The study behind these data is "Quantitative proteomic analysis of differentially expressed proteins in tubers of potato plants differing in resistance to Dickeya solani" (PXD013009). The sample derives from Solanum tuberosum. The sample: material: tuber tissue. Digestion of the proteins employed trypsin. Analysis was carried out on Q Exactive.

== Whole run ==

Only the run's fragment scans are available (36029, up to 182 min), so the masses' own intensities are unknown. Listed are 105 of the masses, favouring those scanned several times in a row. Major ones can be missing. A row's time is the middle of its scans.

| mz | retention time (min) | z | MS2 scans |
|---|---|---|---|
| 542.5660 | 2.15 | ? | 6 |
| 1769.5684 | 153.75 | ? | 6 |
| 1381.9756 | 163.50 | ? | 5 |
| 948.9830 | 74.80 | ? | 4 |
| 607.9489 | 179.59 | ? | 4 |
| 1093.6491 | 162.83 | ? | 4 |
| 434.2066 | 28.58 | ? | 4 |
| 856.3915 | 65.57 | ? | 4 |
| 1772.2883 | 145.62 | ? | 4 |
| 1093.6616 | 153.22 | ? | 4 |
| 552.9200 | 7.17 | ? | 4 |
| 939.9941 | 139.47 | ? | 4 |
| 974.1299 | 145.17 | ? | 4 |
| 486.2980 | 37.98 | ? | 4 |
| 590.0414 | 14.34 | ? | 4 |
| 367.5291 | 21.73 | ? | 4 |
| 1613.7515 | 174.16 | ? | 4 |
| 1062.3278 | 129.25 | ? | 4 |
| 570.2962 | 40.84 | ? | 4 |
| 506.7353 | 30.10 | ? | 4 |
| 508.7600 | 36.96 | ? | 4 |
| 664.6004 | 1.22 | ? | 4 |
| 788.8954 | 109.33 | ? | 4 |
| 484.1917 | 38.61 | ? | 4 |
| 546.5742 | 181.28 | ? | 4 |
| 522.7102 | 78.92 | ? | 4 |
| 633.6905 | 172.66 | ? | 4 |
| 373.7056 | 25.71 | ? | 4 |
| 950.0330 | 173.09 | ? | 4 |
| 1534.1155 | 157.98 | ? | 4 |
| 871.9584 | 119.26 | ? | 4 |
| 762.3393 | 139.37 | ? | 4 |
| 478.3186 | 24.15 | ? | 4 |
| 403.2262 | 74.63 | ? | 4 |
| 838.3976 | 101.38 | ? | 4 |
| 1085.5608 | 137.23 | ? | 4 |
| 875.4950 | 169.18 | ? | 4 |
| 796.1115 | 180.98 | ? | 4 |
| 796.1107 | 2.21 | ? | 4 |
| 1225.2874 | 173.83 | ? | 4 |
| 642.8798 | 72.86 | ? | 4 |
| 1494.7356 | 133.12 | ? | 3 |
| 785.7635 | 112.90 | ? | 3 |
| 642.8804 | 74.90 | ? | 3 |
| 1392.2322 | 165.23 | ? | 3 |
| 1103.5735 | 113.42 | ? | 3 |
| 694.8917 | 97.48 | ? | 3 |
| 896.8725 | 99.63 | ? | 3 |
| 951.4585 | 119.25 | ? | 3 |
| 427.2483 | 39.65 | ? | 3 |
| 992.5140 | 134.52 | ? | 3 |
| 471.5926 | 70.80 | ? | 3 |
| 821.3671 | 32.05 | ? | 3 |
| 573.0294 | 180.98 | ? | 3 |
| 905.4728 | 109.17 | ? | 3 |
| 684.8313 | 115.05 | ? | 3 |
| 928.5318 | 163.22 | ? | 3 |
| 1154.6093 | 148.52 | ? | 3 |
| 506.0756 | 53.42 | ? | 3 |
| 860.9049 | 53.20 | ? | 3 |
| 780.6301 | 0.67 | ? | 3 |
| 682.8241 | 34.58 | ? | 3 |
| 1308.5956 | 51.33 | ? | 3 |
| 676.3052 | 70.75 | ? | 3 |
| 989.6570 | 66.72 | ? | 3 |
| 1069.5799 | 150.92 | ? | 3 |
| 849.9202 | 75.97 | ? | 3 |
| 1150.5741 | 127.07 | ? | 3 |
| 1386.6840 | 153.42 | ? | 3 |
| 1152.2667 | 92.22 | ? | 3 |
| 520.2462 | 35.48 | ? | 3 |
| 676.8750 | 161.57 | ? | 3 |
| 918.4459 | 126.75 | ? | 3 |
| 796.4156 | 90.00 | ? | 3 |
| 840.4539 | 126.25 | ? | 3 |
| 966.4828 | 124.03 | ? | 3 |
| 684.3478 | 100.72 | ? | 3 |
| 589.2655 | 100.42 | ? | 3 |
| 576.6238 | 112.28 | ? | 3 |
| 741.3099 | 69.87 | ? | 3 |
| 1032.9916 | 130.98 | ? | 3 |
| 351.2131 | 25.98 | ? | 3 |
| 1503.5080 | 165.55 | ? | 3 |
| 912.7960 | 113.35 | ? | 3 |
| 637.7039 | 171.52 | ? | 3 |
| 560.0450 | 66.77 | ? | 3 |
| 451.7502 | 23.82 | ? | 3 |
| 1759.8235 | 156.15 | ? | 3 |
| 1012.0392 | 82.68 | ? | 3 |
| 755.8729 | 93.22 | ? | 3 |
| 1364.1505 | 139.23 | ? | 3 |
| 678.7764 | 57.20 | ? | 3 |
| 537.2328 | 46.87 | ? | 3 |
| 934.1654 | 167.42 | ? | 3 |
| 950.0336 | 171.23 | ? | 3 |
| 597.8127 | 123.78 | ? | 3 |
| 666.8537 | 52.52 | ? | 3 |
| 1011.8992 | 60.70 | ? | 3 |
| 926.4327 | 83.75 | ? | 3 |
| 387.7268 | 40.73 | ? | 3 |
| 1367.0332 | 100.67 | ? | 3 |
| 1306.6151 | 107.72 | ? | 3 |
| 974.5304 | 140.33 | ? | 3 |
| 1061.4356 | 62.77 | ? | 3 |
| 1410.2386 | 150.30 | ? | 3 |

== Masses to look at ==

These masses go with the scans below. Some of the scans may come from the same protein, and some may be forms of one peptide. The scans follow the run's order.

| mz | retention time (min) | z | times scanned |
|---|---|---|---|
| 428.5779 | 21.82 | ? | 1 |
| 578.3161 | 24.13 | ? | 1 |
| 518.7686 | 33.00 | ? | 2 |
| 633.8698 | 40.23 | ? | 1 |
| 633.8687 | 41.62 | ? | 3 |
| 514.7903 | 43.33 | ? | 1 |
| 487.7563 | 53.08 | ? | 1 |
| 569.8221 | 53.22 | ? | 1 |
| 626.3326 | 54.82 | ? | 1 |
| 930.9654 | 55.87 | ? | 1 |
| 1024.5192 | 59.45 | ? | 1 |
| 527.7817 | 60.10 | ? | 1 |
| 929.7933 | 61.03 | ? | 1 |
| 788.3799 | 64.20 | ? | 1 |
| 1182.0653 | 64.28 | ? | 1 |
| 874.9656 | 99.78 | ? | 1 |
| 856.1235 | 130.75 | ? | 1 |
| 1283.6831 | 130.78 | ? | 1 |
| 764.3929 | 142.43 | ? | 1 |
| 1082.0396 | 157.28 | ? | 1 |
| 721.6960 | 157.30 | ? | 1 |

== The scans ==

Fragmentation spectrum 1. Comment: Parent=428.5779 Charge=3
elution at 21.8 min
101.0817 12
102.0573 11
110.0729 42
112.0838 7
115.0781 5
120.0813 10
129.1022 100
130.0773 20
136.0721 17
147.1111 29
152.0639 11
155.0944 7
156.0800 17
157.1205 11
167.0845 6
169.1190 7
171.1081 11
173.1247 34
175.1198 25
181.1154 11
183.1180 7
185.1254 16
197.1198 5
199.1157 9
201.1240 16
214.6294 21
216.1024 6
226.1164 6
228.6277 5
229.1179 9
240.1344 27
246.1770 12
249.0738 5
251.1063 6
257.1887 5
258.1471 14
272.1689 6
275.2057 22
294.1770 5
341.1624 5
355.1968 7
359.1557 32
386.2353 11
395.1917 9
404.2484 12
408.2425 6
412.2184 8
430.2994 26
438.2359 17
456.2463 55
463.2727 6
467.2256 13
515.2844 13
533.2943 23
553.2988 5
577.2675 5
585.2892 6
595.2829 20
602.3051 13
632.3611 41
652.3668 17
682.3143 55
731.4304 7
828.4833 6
Assignment: KETPPVVEEKK - 99%
Source protein: Patellin-3 (KY290_007824, A0ABQ7W8K1)
Ion assignments: 129.1022 = y1-H2O, 147.1111 = y1, 228.6277 = b4^2, 240.1344 = b2-H2O, 258.1471 = b2, 275.2057 = y2, 386.2353 = y3-H2O, 404.2484 = y3, 438.2359 = b4-H2O, 456.2463 = b4, 463.2727 = y8^2, 515.2844 = y4-H2O, 533.2943 = y4, 553.2988 = b5, 632.3611 = y5, 652.3668 = b6, 731.4304 = y6, 828.4833 = y7

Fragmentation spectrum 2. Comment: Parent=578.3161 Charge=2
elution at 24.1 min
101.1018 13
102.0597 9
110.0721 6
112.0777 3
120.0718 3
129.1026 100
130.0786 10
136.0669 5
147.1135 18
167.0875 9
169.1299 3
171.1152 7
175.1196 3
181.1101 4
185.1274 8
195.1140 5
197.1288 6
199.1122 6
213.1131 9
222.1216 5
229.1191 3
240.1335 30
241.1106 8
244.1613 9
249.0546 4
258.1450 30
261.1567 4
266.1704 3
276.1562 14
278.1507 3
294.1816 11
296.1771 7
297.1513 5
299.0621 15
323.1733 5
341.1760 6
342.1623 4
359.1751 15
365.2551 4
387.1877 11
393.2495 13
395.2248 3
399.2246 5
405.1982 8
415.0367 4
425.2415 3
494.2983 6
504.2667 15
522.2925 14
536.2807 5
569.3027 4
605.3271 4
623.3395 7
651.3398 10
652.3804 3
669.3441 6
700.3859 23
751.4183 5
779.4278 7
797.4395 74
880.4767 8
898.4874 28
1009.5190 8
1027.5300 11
Against scan 1, this peptide measures about 128.09 Da lighter. The peaks in common include that scan's b2 and y1. Shifted by that mass, divided by the ion's charge: scan 1's y3 to 276.1562 (y2 here), y4 to 405.1982 (y3 here), y5 to 504.2667 (y4 here), y7 to 700.3859 (y6 here), y8^2 to 399.2246 (y7^2 here).
Assignment: KETPPVVEEK - 99%
Source protein: Patellin-3 (KY290_007824, A0ABQ7W8K1)
Ion assignments: 129.1026 = y1-H2O, 147.1135 = y1, 195.1140 = internal PP, 197.1288 = internal PV, 229.1191 = internal VE, 240.1335 = b2-H2O, 258.1450 = b2, 276.1562 = y2, 294.1816 = internal PPV, 342.1623 = b3-NH3, 387.1877 = y3-H2O, 393.2495 = internal PPVV, 399.2246 = y7^2, 405.1982 = y3, 425.2415 = internal PVVE, 504.2667 = y4, 522.2925 = internal PPVVE, 700.3859 = y6, 779.4278 = y7-H2O, 797.4395 = y7, 880.4767 = b8, 898.4874 = y8, 1009.5190 = b9, 1027.5300 = y9

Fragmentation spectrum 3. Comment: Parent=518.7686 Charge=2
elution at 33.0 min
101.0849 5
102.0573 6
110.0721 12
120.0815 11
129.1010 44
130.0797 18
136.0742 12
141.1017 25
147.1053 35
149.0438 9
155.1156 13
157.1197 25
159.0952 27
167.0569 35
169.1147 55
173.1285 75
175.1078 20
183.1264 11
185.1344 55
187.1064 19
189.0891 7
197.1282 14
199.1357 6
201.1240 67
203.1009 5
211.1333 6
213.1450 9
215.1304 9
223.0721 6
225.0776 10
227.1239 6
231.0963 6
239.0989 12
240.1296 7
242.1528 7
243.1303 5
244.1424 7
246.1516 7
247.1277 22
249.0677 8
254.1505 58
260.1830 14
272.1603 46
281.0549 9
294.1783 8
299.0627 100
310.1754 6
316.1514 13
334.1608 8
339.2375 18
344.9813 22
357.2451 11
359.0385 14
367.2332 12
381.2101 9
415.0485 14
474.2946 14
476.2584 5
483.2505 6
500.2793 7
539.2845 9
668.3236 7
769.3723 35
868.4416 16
Assignment: APVTESASFK - 90%
Source protein: Patellin-3 (KY290_007824, A0ABQ7W8K1)
Ion assignments: 120.0815 = F immonium, 129.1010 = y1-H2O, 141.1017 = a2, 294.1783 = y2, 381.2101 = y3, 483.2505 = y9^2, 539.2845 = y5, 668.3236 = y6, 769.3723 = y7, 868.4416 = y8

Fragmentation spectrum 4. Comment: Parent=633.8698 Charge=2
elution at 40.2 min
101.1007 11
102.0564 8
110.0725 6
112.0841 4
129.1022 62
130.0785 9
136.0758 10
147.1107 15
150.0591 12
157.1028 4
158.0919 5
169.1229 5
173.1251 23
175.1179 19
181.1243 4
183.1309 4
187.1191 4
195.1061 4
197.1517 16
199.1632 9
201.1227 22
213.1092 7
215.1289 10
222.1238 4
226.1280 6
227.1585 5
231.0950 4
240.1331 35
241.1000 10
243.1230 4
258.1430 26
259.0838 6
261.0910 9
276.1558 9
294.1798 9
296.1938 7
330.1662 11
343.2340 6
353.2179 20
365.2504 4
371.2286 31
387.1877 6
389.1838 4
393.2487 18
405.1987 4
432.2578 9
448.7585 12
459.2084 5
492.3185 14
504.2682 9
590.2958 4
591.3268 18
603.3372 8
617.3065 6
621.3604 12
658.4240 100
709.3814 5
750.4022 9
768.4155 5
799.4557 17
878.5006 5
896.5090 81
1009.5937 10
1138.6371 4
Assignment: KEIPPVVVEEK - 99%
Source protein: Patellin-3 (KY290_007824, A0ABQ7W8K1)
Ion assignments: 102.0564 = E immonium, 129.1022 = y1-H2O, 147.1107 = y1, 240.1331 = b2-H2O, 258.1430 = b2, 276.1558 = y2, 294.1798 = internal PPV, 343.2340 = a3, 353.2179 = b3-H2O, 371.2286 = b3, 387.1877 = y3-H2O, 393.2487 = internal PPVV, 405.1987 = y3, 448.7585 = y8^2, 492.3185 = internal PPVVV, 504.2682 = y4, 603.3372 = y5, 621.3604 = internal PPVVVE, 799.4557 = y7, 878.5006 = y8-H2O, 896.5090 = y8, 1009.5937 = y9, 1138.6371 = y10

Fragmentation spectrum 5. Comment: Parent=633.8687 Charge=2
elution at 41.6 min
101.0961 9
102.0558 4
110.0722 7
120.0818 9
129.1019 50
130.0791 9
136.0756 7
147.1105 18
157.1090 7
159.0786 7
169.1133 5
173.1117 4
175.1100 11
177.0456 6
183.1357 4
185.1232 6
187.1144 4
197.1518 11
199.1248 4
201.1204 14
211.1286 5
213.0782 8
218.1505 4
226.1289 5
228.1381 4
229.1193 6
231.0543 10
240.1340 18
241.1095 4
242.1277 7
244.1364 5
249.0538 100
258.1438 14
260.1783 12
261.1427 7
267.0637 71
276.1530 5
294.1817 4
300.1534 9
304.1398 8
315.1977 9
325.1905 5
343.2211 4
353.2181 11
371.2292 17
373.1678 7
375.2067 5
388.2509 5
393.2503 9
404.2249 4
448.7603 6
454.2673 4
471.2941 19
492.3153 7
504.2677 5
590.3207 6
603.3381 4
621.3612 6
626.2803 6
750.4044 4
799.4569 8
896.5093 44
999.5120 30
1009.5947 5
The same precursor as scan 4. The peaks in common include scan 4's y1, y2, y4, y5, y7, y8, y8^2 and y9.
Assignment: KEIPPVVVEEK - 99%
Source protein: Patellin-3 (KY290_007824, A0ABQ7W8K1)
Ion assignments: 102.0558 = E immonium, 129.1019 = y1-H2O, 147.1105 = y1, 240.1340 = b2-H2O, 258.1438 = b2, 276.1530 = y2, 294.1817 = internal PPV, 353.2181 = b3-H2O, 371.2292 = b3, 393.2503 = internal PPVV, 448.7603 = y8^2, 492.3153 = internal PPVVV, 504.2677 = y4, 603.3381 = y5, 621.3612 = internal PPVVVE, 799.4569 = y7, 896.5093 = y8, 1009.5947 = y9

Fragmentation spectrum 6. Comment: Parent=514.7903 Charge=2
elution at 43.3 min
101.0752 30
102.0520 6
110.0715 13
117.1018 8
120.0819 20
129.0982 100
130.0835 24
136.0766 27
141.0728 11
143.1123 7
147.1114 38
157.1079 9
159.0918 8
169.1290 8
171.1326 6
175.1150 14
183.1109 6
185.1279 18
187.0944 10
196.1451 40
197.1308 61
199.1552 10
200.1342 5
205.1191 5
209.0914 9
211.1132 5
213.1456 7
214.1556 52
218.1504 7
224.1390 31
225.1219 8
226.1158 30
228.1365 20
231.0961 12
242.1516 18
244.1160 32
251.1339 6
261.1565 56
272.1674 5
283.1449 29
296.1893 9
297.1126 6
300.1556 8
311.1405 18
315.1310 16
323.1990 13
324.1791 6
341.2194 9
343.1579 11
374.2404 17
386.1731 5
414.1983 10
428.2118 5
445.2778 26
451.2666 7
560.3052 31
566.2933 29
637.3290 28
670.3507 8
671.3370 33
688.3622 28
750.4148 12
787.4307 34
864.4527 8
Assignment: QLVQDALNK - 99%
Source protein: Patellin-3 (KY290_007824, A0ABQ7W8K1)
Ion assignments: 147.1114 = y1, 214.1556 = a2, 224.1390 = b2-H2O, 225.1219 = b2-NH3, 242.1516 = b2, 261.1565 = y2, 300.1556 = internal DAL, 315.1310 = internal QDA, 341.2194 = b3, 374.2404 = y3, 414.1983 = internal VQDA, 428.2118 = internal QDAL, 445.2778 = y4, 451.2666 = b4-H2O, 560.3052 = y5, 566.2933 = b5-H2O, 637.3290 = b6-H2O, 670.3507 = y6-H2O, 671.3370 = y6-NH3, 688.3622 = y6, 750.4148 = b7-H2O, 787.4307 = y7, 864.4527 = b8-H2O

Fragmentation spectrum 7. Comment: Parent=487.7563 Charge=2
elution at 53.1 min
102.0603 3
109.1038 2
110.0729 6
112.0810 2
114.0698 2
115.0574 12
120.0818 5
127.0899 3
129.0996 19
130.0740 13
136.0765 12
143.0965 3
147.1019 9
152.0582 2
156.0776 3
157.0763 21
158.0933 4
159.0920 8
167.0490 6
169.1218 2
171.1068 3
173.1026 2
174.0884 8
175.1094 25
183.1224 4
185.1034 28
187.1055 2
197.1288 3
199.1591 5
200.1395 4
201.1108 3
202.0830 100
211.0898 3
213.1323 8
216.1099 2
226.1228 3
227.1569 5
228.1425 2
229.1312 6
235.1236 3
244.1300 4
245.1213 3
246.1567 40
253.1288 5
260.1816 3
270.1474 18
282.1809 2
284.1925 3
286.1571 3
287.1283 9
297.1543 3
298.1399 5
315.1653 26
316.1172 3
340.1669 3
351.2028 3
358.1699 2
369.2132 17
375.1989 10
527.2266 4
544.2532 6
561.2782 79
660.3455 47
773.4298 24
Assignment: SNLVWEAR - 99%
Source protein: Patellin-3 (KY290_007824, A0ABQ7W8K1)
Ion assignments: 158.0933 = y1-NH3, 159.0920 = W immonium, 174.0884 = a2, 202.0830 = b2, 229.1312 = y2-NH3, 246.1567 = y2, 286.1571 = internal VW, 297.1543 = b3-H2O, 298.1399 = b3-NH3, 315.1653 = b3, 358.1699 = y3-NH3, 375.1989 = y3, 544.2532 = y4-NH3, 561.2782 = y4, 660.3455 = y5, 773.4298 = y6

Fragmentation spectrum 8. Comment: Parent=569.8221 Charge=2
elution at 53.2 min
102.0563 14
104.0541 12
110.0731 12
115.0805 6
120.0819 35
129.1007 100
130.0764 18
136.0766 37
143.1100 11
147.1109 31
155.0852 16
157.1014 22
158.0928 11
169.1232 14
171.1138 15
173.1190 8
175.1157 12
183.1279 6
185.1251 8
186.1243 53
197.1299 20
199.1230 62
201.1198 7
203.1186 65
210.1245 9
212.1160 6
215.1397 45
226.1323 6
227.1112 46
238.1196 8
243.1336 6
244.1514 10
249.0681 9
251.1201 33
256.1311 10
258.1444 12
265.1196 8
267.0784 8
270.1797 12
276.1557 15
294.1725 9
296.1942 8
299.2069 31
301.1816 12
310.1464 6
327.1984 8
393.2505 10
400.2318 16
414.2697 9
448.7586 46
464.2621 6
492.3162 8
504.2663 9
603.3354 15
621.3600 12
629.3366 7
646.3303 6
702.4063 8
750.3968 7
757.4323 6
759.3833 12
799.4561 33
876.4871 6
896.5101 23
Relative to scan 5, this peptide measures about 128.09 Da lighter. Shared peaks include scan 5's y1, y2, y4, y5, y7, y8 and y8^2. Shifted by that mass: scan 5's b3 to 243.1336 (b2 here).
Assignment: EIPPVVVEEK - 99%
Source protein: Patellin-3 (KY290_007824, A0ABQ7W8K1)
Ion assignments: 102.0563 = a1, 129.1007 = y1-H2O, 147.1109 = y1, 215.1397 = a2, 243.1336 = b2, 258.1444 = y2-H2O, 276.1557 = y2, 393.2505 = internal PPVV, 400.2318 = y7^2, 448.7586 = y8^2, 492.3162 = internal PPVVV, 504.2663 = y4, 603.3354 = y5, 621.3600 = internal PPVVVE, 702.4063 = y6, 799.4561 = y7, 896.5101 = y8

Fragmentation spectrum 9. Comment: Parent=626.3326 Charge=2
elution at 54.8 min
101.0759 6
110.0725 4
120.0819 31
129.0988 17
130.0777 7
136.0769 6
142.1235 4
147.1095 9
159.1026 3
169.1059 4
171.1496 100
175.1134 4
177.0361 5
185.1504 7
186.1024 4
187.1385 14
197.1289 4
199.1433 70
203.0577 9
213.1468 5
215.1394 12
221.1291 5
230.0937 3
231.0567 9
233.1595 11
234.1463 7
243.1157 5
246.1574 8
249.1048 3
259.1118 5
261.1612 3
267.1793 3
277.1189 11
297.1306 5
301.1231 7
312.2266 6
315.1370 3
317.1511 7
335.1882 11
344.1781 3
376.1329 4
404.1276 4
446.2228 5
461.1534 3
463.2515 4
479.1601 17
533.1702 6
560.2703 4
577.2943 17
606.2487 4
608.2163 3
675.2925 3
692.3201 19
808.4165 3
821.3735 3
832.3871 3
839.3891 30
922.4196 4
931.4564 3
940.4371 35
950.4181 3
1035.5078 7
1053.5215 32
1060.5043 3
Assignment: VVLTFDNQTSK - 99%
Source protein: Patellin-3 (KY290_007824, A0ABQ7W8K1)
Ion assignments: 120.0819 = F immonium, 171.1496 = a2, 197.1289 = internal LT-H2O, 199.1433 = b2, 215.1394 = internal LT, 234.1463 = y2, 312.2266 = b3, 446.2228 = y4-NH3, 463.2515 = y4, 560.2703 = y5-NH3, 577.2943 = y5, 675.2925 = y6-NH3, 692.3201 = y6, 821.3735 = y7-H2O, 839.3891 = y7, 922.4196 = y8-H2O, 940.4371 = y8, 1035.5078 = y9-H2O, 1053.5215 = y9

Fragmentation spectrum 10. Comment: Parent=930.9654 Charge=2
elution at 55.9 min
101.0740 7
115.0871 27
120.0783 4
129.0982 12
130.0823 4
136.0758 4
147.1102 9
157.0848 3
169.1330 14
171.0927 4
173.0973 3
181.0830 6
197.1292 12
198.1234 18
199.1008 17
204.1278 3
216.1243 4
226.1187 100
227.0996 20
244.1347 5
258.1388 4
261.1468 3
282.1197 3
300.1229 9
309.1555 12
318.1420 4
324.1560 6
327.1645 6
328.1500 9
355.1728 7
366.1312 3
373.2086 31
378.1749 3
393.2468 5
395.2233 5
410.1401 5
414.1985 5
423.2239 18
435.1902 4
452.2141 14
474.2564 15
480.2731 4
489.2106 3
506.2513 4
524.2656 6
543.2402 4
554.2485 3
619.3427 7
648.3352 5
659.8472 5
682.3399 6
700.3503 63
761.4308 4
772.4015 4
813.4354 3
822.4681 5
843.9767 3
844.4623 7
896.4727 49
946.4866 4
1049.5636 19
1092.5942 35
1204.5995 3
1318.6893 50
Assignment: ESTPQPEPVPVPETPEK - 99%
Source protein: Patellin-3 (KY290_007824, A0ABQ7W8K1)
Ion assignments: 147.1102 = y1, 309.1555 = internal TPQ-H2O, 324.1560 = internal PEP, 327.1645 = internal TPQ, 328.1500 = internal PET, 373.2086 = y3, 393.2468 = internal PVPV, 414.1985 = internal STPQ, 423.2239 = internal PEPV, 452.2141 = internal PQPE, 474.2564 = y4, 543.2402 = b5, 554.2485 = internal PETPE, 619.3427 = internal PEPVPV, 648.3352 = internal PQPEPV, 659.8472 = y12^2, 682.3399 = y6-H2O, 700.3503 = y6, 772.4015 = y14^2, 896.4727 = y8, 1092.5942 = y10, 1204.5995 = y11-NH3, 1318.6893 = y12

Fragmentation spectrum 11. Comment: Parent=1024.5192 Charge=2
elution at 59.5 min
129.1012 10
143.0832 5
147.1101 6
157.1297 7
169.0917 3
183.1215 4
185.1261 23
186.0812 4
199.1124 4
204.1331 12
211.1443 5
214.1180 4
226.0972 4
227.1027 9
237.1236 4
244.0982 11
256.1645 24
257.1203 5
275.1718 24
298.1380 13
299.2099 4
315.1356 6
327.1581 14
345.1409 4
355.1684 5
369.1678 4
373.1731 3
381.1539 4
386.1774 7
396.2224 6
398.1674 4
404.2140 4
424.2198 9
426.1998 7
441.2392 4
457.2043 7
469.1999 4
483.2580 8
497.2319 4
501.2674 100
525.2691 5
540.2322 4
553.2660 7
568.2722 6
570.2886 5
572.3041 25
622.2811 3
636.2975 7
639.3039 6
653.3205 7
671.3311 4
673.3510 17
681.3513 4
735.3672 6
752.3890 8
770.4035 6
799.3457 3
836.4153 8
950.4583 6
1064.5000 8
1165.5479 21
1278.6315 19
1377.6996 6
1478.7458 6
Assignment: IAAANETVITNNYTAPEAGK - 99%
Source protein: Patellin-3 (KY290_007824, A0ABQ7W8K1)
Ion assignments: 129.1012 = y1-H2O, 143.0832 = internal AA, 147.1101 = y1, 185.1261 = b2, 204.1331 = y2, 214.1180 = internal AAA, 227.1027 = internal PE, 256.1645 = b3, 275.1718 = y3, 298.1380 = internal APE, 345.1409 = internal NET, 404.2140 = y4, 424.2198 = b5-NH3, 483.2580 = y5-H2O, 501.2674 = y5, 553.2660 = b6-NH3, 570.2886 = b6, 572.3041 = y6, 653.3205 = b7-H2O, 671.3311 = b7, 673.3510 = y7, 752.3890 = b8-H2O, 770.4035 = b8, 836.4153 = y8, 950.4583 = y9, 1064.5000 = y10, 1165.5479 = y11, 1278.6315 = y12, 1377.6996 = y13, 1478.7458 = y14

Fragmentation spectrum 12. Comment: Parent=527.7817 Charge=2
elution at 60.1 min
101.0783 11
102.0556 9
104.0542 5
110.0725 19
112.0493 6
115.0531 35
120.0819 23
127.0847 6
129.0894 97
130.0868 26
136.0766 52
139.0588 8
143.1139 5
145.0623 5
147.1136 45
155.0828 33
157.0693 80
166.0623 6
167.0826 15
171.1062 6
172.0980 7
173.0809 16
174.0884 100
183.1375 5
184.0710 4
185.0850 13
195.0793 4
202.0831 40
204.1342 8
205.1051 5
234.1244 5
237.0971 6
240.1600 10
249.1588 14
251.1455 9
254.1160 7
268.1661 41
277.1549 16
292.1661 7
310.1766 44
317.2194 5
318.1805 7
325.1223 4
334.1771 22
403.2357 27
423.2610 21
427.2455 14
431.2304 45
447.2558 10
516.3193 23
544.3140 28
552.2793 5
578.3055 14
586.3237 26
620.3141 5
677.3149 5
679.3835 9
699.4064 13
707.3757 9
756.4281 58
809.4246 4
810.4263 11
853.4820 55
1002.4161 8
Assignment: NSPGLYLYK - 99%
Source protein: Patellin-3 (KY290_007824, A0ABQ7W8K1)
Ion assignments: 130.0868 = y1-NH3, 136.0766 = Y immonium, 147.1136 = y1, 174.0884 = a2, 184.0710 = b2-H2O, 202.0831 = b2, 268.1661 = internal PGL, 292.1661 = y2-H2O, 310.1766 = y2, 334.1771 = internal GLY, 423.2610 = y3, 427.2455 = y7^2, 431.2304 = internal PGLY, 544.3140 = internal PGLYL, 586.3237 = y4, 699.4064 = y5, 707.3757 = internal PGLYLY, 756.4281 = y6, 853.4820 = y7

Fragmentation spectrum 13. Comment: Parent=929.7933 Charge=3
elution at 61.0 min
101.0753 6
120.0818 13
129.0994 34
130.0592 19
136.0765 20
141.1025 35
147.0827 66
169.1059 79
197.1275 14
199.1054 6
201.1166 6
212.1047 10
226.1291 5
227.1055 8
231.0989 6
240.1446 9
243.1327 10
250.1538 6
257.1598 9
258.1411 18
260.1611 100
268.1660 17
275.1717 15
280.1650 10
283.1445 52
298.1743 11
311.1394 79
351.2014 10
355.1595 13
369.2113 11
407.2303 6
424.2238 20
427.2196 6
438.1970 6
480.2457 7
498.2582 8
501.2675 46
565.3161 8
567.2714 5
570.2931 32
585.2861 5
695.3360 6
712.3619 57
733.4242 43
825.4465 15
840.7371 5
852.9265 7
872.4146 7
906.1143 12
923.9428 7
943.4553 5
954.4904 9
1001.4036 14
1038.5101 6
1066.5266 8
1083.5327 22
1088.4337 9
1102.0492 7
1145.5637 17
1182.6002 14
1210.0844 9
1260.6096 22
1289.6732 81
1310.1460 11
Assignment: APVTESASFKEESNKVEELPNPEQK - 99%
Source protein: Patellin-3 (KY290_007824, A0ABQ7W8K1)
Ion assignments: 120.0818 = F immonium, 141.1025 = a2, 250.1538 = b3-H2O, 257.1598 = y2-H2O, 268.1660 = b3, 275.1717 = y2, 280.1650 = internal PVT-H2O, 298.1743 = internal PVT, 351.2014 = b4-H2O, 355.1595 = internal PEQ, 369.2113 = b4, 427.2196 = internal PVTE, 438.1970 = internal PNPE, 480.2457 = b5-H2O, 498.2582 = b5, 501.2675 = y4, 585.2861 = b6, 695.3360 = y6-NH3, 712.3619 = y6, 825.4465 = y7, 840.7371 = y22^3, 852.9265 = b16^2, 872.4146 = b9-H2O, 906.1143 = y24^3, 954.4904 = y8, 1038.5101 = b19^2, 1066.5266 = y18^2, 1083.5327 = y9, 1102.0492 = y19^2, 1145.5637 = y20^2, 1182.6002 = y10, 1210.0844 = y21^2, 1260.6096 = y22^2, 1310.1460 = y23^2

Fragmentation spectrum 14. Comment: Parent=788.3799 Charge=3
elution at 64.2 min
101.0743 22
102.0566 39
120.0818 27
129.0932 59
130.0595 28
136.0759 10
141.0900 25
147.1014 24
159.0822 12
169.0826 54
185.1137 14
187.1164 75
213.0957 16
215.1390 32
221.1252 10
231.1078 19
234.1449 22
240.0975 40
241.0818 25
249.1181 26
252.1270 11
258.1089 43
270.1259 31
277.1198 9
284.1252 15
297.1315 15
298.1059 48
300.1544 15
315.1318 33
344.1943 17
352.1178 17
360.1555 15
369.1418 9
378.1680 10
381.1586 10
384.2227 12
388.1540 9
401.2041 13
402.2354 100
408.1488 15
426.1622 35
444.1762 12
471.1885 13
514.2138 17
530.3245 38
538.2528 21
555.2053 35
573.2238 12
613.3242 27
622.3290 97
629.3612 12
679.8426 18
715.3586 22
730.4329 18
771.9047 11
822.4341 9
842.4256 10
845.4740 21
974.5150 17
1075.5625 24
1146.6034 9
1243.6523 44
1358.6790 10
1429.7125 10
Assignment: EGEQEFTIADPATEDTVKPASK - 99%
Source protein: Patellin-3 (KY290_007824, A0ABQ7W8K1)
Ion assignments: 102.0566 = a1, 120.0818 = F immonium, 215.1390 = internal TI, 234.1449 = y2, 240.0975 = internal EQ-H2O, 258.1089 = internal EQ, 277.1198 = internal EF, 284.1252 = internal ADP, 298.1059 = b3-H2O, 300.1544 = internal IAD, 315.1318 = internal GEQ, 360.1555 = internal EFT-H2O, 378.1680 = internal EFT, 384.2227 = y4-H2O, 401.2041 = internal TIAD, 402.2354 = y4, 426.1622 = b4-H2O, 444.1762 = b4, 514.2138 = internal PATED, 530.3245 = y5, 555.2053 = b5-H2O, 613.3242 = y12-H2O^2, 622.3290 = y12^2, 679.8426 = y13^2, 715.3586 = y14^2, 771.9047 = y15^2, 822.4341 = y16^2, 845.4740 = y8, 974.5150 = y9, 1075.5625 = y10, 1146.6034 = y11, 1243.6523 = y12, 1358.6790 = y13, 1429.7125 = y14

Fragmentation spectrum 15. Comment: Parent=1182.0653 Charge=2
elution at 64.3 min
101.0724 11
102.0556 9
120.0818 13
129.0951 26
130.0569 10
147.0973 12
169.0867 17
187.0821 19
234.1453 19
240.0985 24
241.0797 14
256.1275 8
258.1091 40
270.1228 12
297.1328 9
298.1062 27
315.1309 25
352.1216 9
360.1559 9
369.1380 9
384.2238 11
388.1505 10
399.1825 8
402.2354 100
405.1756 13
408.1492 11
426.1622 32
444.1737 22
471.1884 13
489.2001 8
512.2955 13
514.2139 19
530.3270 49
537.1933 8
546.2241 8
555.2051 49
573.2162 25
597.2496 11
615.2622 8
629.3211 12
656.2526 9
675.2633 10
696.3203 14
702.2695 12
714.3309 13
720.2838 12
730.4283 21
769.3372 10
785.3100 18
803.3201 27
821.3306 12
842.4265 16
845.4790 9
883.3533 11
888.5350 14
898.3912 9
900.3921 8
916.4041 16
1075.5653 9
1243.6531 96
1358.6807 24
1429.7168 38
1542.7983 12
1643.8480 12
Same neutral mass as scan 14, in a different charge state and at about the same time. Recurring here: scan 14's y2, y4, y5, y8, y10, y12, y13 and y14.
Assignment: EGEQEFTIADPATEDTVKPASK - 99%
Source protein: Patellin-3 (KY290_007824, A0ABQ7W8K1)
Ion assignments: 101.0724 = Q immonium, 102.0556 = a1, 120.0818 = F immonium, 234.1453 = y2, 240.0985 = internal EQ-H2O, 256.1275 = internal PAS, 258.1091 = internal EQ, 298.1062 = b3-H2O, 315.1309 = internal GEQ, 384.2238 = y4-H2O, 402.2354 = y4, 405.1756 = internal QEF, 426.1622 = b4-H2O, 444.1737 = b4, 514.2139 = internal PATED, 530.3270 = y5, 555.2051 = b5-H2O, 573.2162 = b5, 615.2622 = internal PATEDT, 702.2695 = b6-H2O, 720.2838 = b6, 803.3201 = b7-H2O, 821.3306 = b7, 845.4790 = y8, 916.4041 = b8-H2O, 1075.5653 = y10, 1243.6531 = y12, 1358.6807 = y13, 1429.7168 = y14, 1542.7983 = y15, 1643.8480 = y16

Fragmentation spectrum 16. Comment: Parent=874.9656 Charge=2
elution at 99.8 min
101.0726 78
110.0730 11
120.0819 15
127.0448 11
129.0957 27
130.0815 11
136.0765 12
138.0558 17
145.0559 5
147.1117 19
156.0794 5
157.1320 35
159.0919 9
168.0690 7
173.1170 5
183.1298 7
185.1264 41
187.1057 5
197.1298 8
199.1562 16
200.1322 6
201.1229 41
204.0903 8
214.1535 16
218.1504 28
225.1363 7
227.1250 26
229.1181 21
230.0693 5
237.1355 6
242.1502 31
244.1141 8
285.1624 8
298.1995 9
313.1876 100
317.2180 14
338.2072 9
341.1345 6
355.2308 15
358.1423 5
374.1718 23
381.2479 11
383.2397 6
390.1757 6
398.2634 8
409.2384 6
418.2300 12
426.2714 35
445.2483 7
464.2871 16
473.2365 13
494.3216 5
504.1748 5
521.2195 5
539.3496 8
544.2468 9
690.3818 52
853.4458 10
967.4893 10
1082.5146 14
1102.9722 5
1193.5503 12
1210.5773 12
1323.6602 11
Assignment: ALQLLQDNYPEFVAK - 99%
Source protein: Patellin-3 (KY290_007824, A0ABQ7W8K1)
Ion assignments: 120.0819 = F immonium, 136.0765 = Y immonium, 147.1117 = y1, 157.1320 = a2, 185.1264 = b2, 201.1229 = y2-NH3, 214.1535 = internal LQ-CO, 218.1504 = y2, 242.1502 = internal LQ, 313.1876 = b3, 317.2180 = y3, 374.1718 = internal PEF, 426.2714 = b4, 464.2871 = y4, 473.2365 = internal PEFV, 690.3818 = y6, 853.4458 = y7, 967.4893 = y8, 1082.5146 = y9, 1193.5503 = y10-NH3, 1210.5773 = y10, 1323.6602 = y11

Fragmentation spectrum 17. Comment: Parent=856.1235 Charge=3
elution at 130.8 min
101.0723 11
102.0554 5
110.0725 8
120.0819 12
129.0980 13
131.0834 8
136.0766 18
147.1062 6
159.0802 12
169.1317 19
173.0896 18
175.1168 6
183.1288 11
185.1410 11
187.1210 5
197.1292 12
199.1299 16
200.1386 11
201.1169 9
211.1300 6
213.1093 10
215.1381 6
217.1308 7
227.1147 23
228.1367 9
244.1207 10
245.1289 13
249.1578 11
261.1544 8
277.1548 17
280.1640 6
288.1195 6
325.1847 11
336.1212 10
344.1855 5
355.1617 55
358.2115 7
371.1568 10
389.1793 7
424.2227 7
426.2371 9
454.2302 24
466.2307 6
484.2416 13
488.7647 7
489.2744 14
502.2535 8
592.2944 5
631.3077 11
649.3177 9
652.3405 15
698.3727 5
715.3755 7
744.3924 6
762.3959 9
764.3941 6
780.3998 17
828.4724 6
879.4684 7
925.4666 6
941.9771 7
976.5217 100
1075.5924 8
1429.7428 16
Assignment: SAETLFIYIVPEQVPVQYGGLSR - 99%
Source protein: Patellin-3 (KY290_007824, A0ABQ7W8K1)
Ion assignments: 101.0723 = Q immonium, 102.0554 = E immonium, 120.0819 = F immonium, 131.0834 = a2, 136.0766 = Y immonium, 169.1317 = internal VP-CO, 175.1168 = y1, 197.1292 = internal VP, 215.1381 = internal TL, 249.1578 = internal IY-CO, 277.1548 = internal IY, 288.1195 = b3, 325.1847 = internal QVP, 355.1617 = internal PEQ, 358.2115 = y3-NH3, 371.1568 = b4-H2O, 424.2227 = internal FIY, 454.2302 = internal VPEQ, 484.2416 = b5-H2O, 488.7647 = y9^2, 489.2744 = y5, 502.2535 = b5, 631.3077 = b6-H2O, 649.3177 = b6, 652.3405 = y6, 715.3755 = y13^2, 744.3924 = b7-H2O, 762.3959 = b7, 780.3998 = y7, 879.4684 = y8, 925.4666 = b8, 976.5217 = y9, 1075.5924 = y10, 1429.7428 = y13

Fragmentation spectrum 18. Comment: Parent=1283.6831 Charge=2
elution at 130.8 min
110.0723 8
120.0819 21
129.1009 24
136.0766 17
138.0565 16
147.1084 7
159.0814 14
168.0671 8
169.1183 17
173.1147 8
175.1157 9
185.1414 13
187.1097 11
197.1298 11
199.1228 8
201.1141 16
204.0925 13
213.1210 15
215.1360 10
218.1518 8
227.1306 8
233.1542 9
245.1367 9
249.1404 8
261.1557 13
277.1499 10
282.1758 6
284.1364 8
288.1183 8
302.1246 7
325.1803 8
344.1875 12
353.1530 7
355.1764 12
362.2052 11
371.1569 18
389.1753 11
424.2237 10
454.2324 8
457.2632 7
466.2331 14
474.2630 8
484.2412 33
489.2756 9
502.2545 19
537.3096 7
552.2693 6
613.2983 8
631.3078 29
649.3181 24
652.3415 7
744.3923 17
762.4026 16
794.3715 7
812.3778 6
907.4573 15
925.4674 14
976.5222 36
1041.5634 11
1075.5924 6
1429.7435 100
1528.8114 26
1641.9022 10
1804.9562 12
Same neutral mass as scan 17, at another charge and at about the same time. Recurring here: scan 17's b6, b7, b8, y5, y6, y9, y10 and y13.
Assignment: SAETLFIYIVPEQVPVQYGGLSR - 99%
Source protein: Patellin-3 (KY290_007824, A0ABQ7W8K1)
Ion assignments: 120.0819 = F immonium, 136.0766 = Y immonium, 197.1298 = internal VP, 288.1183 = b3, 362.2052 = internal TLF, 371.1569 = b4-H2O, 424.2237 = internal FIY, 454.2324 = internal VPEQ, 484.2412 = b5-H2O, 489.2756 = y5, 502.2545 = b5, 537.3096 = internal LFIY, 631.3078 = b6-H2O, 649.3181 = b6, 652.3415 = y6, 744.3923 = b7-H2O, 762.4026 = b7, 907.4573 = b8-H2O, 925.4674 = b8, 976.5222 = y9, 1075.5924 = y10, 1429.7435 = y13, 1528.8114 = y14, 1641.9022 = y15, 1804.9562 = y16

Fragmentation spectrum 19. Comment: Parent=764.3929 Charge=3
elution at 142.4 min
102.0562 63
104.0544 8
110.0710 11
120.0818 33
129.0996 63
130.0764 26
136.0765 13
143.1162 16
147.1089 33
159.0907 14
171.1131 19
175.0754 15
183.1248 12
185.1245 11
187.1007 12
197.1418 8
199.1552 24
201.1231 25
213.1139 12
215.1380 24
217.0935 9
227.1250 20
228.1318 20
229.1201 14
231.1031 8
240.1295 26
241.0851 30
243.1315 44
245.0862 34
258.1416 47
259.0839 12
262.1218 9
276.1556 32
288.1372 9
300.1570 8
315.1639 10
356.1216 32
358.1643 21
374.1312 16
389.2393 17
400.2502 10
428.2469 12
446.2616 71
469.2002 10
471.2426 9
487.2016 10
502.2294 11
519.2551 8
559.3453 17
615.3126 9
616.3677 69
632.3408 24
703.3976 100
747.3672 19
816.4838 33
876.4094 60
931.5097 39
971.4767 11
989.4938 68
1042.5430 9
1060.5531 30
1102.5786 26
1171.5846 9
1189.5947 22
Assignment: KEFNIDELLEEDLSGLGLEK - 99%
Source protein: Patellin-3 (KY290_007824, A0ABQ7W8K1)
Ion assignments: 102.0562 = E immonium, 120.0818 = F immonium, 143.1162 = internal GL-CO, 171.1131 = internal GL, 201.1231 = internal LS, 229.1201 = internal ID, 258.1416 = b2, 276.1556 = y2, 300.1570 = internal GLE, 315.1639 = internal SGLG, 389.2393 = y3, 428.2469 = y4-H2O, 446.2616 = y4, 471.2426 = internal IDEL, 487.2016 = internal LEED, 502.2294 = b4-NH3, 519.2551 = b4, 559.3453 = y5, 615.3126 = b5-NH3, 616.3677 = y6, 632.3408 = b5, 703.3976 = y7, 747.3672 = b6, 816.4838 = y8, 876.4094 = b7, 931.5097 = y9, 971.4767 = b8-H2O, 989.4938 = b8, 1042.5430 = y10-H2O, 1060.5531 = y10, 1102.5786 = b9, 1171.5846 = y11-H2O, 1189.5947 = y11

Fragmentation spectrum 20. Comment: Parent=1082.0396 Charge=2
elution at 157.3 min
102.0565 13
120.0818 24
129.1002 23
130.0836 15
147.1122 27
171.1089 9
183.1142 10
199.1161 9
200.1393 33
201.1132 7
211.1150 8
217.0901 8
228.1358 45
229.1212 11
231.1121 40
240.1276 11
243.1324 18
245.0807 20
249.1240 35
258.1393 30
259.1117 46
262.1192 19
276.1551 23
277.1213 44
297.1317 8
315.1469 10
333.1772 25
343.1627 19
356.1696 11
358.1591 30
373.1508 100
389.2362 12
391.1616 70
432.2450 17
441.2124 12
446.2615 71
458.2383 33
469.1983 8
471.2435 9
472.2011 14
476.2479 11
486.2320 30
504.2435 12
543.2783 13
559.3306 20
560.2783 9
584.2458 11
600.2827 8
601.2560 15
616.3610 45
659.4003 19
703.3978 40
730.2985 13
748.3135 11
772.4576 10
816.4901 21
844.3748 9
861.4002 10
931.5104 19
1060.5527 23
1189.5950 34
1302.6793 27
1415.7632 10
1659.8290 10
Relative to scan 19, this peptide measures about 128.09 Da lighter. The peaks in common include that scan's y3, y4, y6, y7, y8, y9, y10 and y11. Moved by the same mass: scan 19's b4 to 391.1616 (b3 here), b5 to 504.2435 (b4 here), b7 to 748.3135 (b6 here), b8 to 861.4002 (b7 here).
Assignment: EFNIDELLEEDLSGLGLEK - 99%
Source protein: Patellin-3 (KY290_007824, A0ABQ7W8K1)
Ion assignments: 102.0565 = a1, 120.0818 = F immonium, 147.1122 = y1, 200.1393 = internal NI-CO, 228.1358 = internal NI, 243.1324 = internal EL, 249.1240 = a2, 262.1192 = internal FN, 276.1551 = y2, 277.1213 = b2, 343.1627 = internal NID, 358.1591 = internal IDE, 373.1508 = b3-H2O, 389.2362 = y3, 391.1616 = b3, 446.2615 = y4, 471.2435 = internal IDEL, 472.2011 = internal NIDE, 476.2479 = a4, 486.2320 = b4-H2O, 504.2435 = b4, 601.2560 = b5-H2O, 616.3610 = y6, 703.3978 = y7, 730.2985 = b6-H2O, 748.3135 = b6, 816.4901 = y8, 844.3748 = b7-NH3, 861.4002 = b7, 931.5104 = y9, 1060.5527 = y10, 1189.5950 = y11, 1302.6793 = y12, 1415.7632 = y13, 1659.8290 = y15

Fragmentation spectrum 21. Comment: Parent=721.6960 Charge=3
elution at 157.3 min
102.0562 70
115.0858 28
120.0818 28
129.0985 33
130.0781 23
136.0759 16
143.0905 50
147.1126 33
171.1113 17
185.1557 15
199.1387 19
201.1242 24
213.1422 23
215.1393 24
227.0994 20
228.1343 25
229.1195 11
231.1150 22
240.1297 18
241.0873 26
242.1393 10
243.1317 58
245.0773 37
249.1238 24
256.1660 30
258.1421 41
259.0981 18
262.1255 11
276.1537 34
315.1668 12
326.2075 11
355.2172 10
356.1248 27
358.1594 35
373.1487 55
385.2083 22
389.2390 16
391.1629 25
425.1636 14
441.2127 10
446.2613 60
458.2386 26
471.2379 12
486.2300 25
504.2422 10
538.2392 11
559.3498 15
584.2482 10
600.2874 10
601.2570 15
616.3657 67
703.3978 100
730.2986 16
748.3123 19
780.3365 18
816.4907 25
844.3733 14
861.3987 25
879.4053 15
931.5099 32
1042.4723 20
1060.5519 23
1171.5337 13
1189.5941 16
The same neutral mass as scan 20, in a different charge state and at about the same time. Recurring here: that scan's y2, y3, y4, y6, y7, y9, y10 and y11.
Assignment: EFNIDELLEEDLSGLGLEK - 99%
Source protein: Patellin-3 (KY290_007824, A0ABQ7W8K1)
Ion assignments: 102.0562 = a1, 120.0818 = F immonium, 147.1126 = y1, 171.1113 = internal GL, 201.1242 = internal LS, 215.1393 = internal EL-CO, 228.1343 = internal NI, 229.1195 = internal ID, 243.1317 = internal EL, 245.0773 = internal DE, 249.1238 = a2, 258.1421 = y2-H2O, 276.1537 = y2, 315.1668 = internal SGLG, 358.1594 = internal IDE, 373.1487 = b3-H2O, 389.2390 = y3, 391.1629 = b3, 446.2613 = y4, 486.2300 = b4-H2O, 504.2422 = b4, 559.3498 = y5, 601.2570 = b5-H2O, 616.3657 = y6, 703.3978 = y7, 730.2986 = b6-H2O, 748.3123 = b6, 844.3733 = b7-NH3, 861.3987 = b7, 931.5099 = y9, 1060.5519 = y10, 1189.5941 = y11

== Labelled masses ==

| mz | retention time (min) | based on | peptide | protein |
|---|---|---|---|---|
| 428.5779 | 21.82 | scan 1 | KETPPVVEEKK | Patellin-3 (A0ABQ7W8K1) |
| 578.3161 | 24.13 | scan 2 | KETPPVVEEK | Patellin-3 (A0ABQ7W8K1) |
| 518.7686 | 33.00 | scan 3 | APVTESASFK | Patellin-3 (A0ABQ7W8K1) |
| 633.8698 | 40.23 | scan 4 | KEIPPVVVEEK | Patellin-3 (A0ABQ7W8K1) |
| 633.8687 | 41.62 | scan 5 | KEIPPVVVEEK | Patellin-3 (A0ABQ7W8K1) |
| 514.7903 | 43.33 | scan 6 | QLVQDALNK | Patellin-3 (A0ABQ7W8K1) |
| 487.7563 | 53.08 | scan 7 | SNLVWEAR | Patellin-3 (A0ABQ7W8K1) |
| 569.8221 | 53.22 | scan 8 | EIPPVVVEEK | Patellin-3 (A0ABQ7W8K1) |
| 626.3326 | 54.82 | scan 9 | VVLTFDNQTSK | Patellin-3 (A0ABQ7W8K1) |
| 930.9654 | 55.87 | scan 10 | ESTPQPEPVPVPETPEK | Patellin-3 (A0ABQ7W8K1) |
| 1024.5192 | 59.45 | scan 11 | IAAANETVITNNYTAPEAGK | Patellin-3 (A0ABQ7W8K1) |
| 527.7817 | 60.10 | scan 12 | NSPGLYLYK | Patellin-3 (A0ABQ7W8K1) |
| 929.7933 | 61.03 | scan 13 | APVTESASFKEESNKVEELPNPEQK | Patellin-3 (A0ABQ7W8K1) |
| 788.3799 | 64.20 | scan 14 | EGEQEFTIADPATEDTVKPASK | Patellin-3 (A0ABQ7W8K1) |
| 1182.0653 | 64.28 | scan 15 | EGEQEFTIADPATEDTVKPASK | Patellin-3 (A0ABQ7W8K1) |
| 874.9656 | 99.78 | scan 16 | ALQLLQDNYPEFVAK | Patellin-3 (A0ABQ7W8K1) |
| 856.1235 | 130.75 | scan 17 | SAETLFIYIVPEQVPVQYGGLSR | Patellin-3 (A0ABQ7W8K1) |
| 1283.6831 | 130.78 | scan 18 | SAETLFIYIVPEQVPVQYGGLSR | Patellin-3 (A0ABQ7W8K1) |
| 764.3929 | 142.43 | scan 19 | KEFNIDELLEEDLSGLGLEK | Patellin-3 (A0ABQ7W8K1) |
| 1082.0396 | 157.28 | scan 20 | EFNIDELLEEDLSGLGLEK | Patellin-3 (A0ABQ7W8K1) |
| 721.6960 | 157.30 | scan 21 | EFNIDELLEEDLSGLGLEK | Patellin-3 (A0ABQ7W8K1) |

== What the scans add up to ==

- Scans 1, 2, 3, 4, 5, 6, 7, 8, 9, 10, 11, 12, 13, 14, 15, 16, 17, 18, 19, 20 and 21: 17 peptides of Patellin-3 (KY290_007824, A0ABQ7W8K1). These scans cover residues 32-48, 66-90, 97-105, 181-201, 319-338, 412-420, 430-444, 481-525, 536-543 and 573-603 of its 617 residues.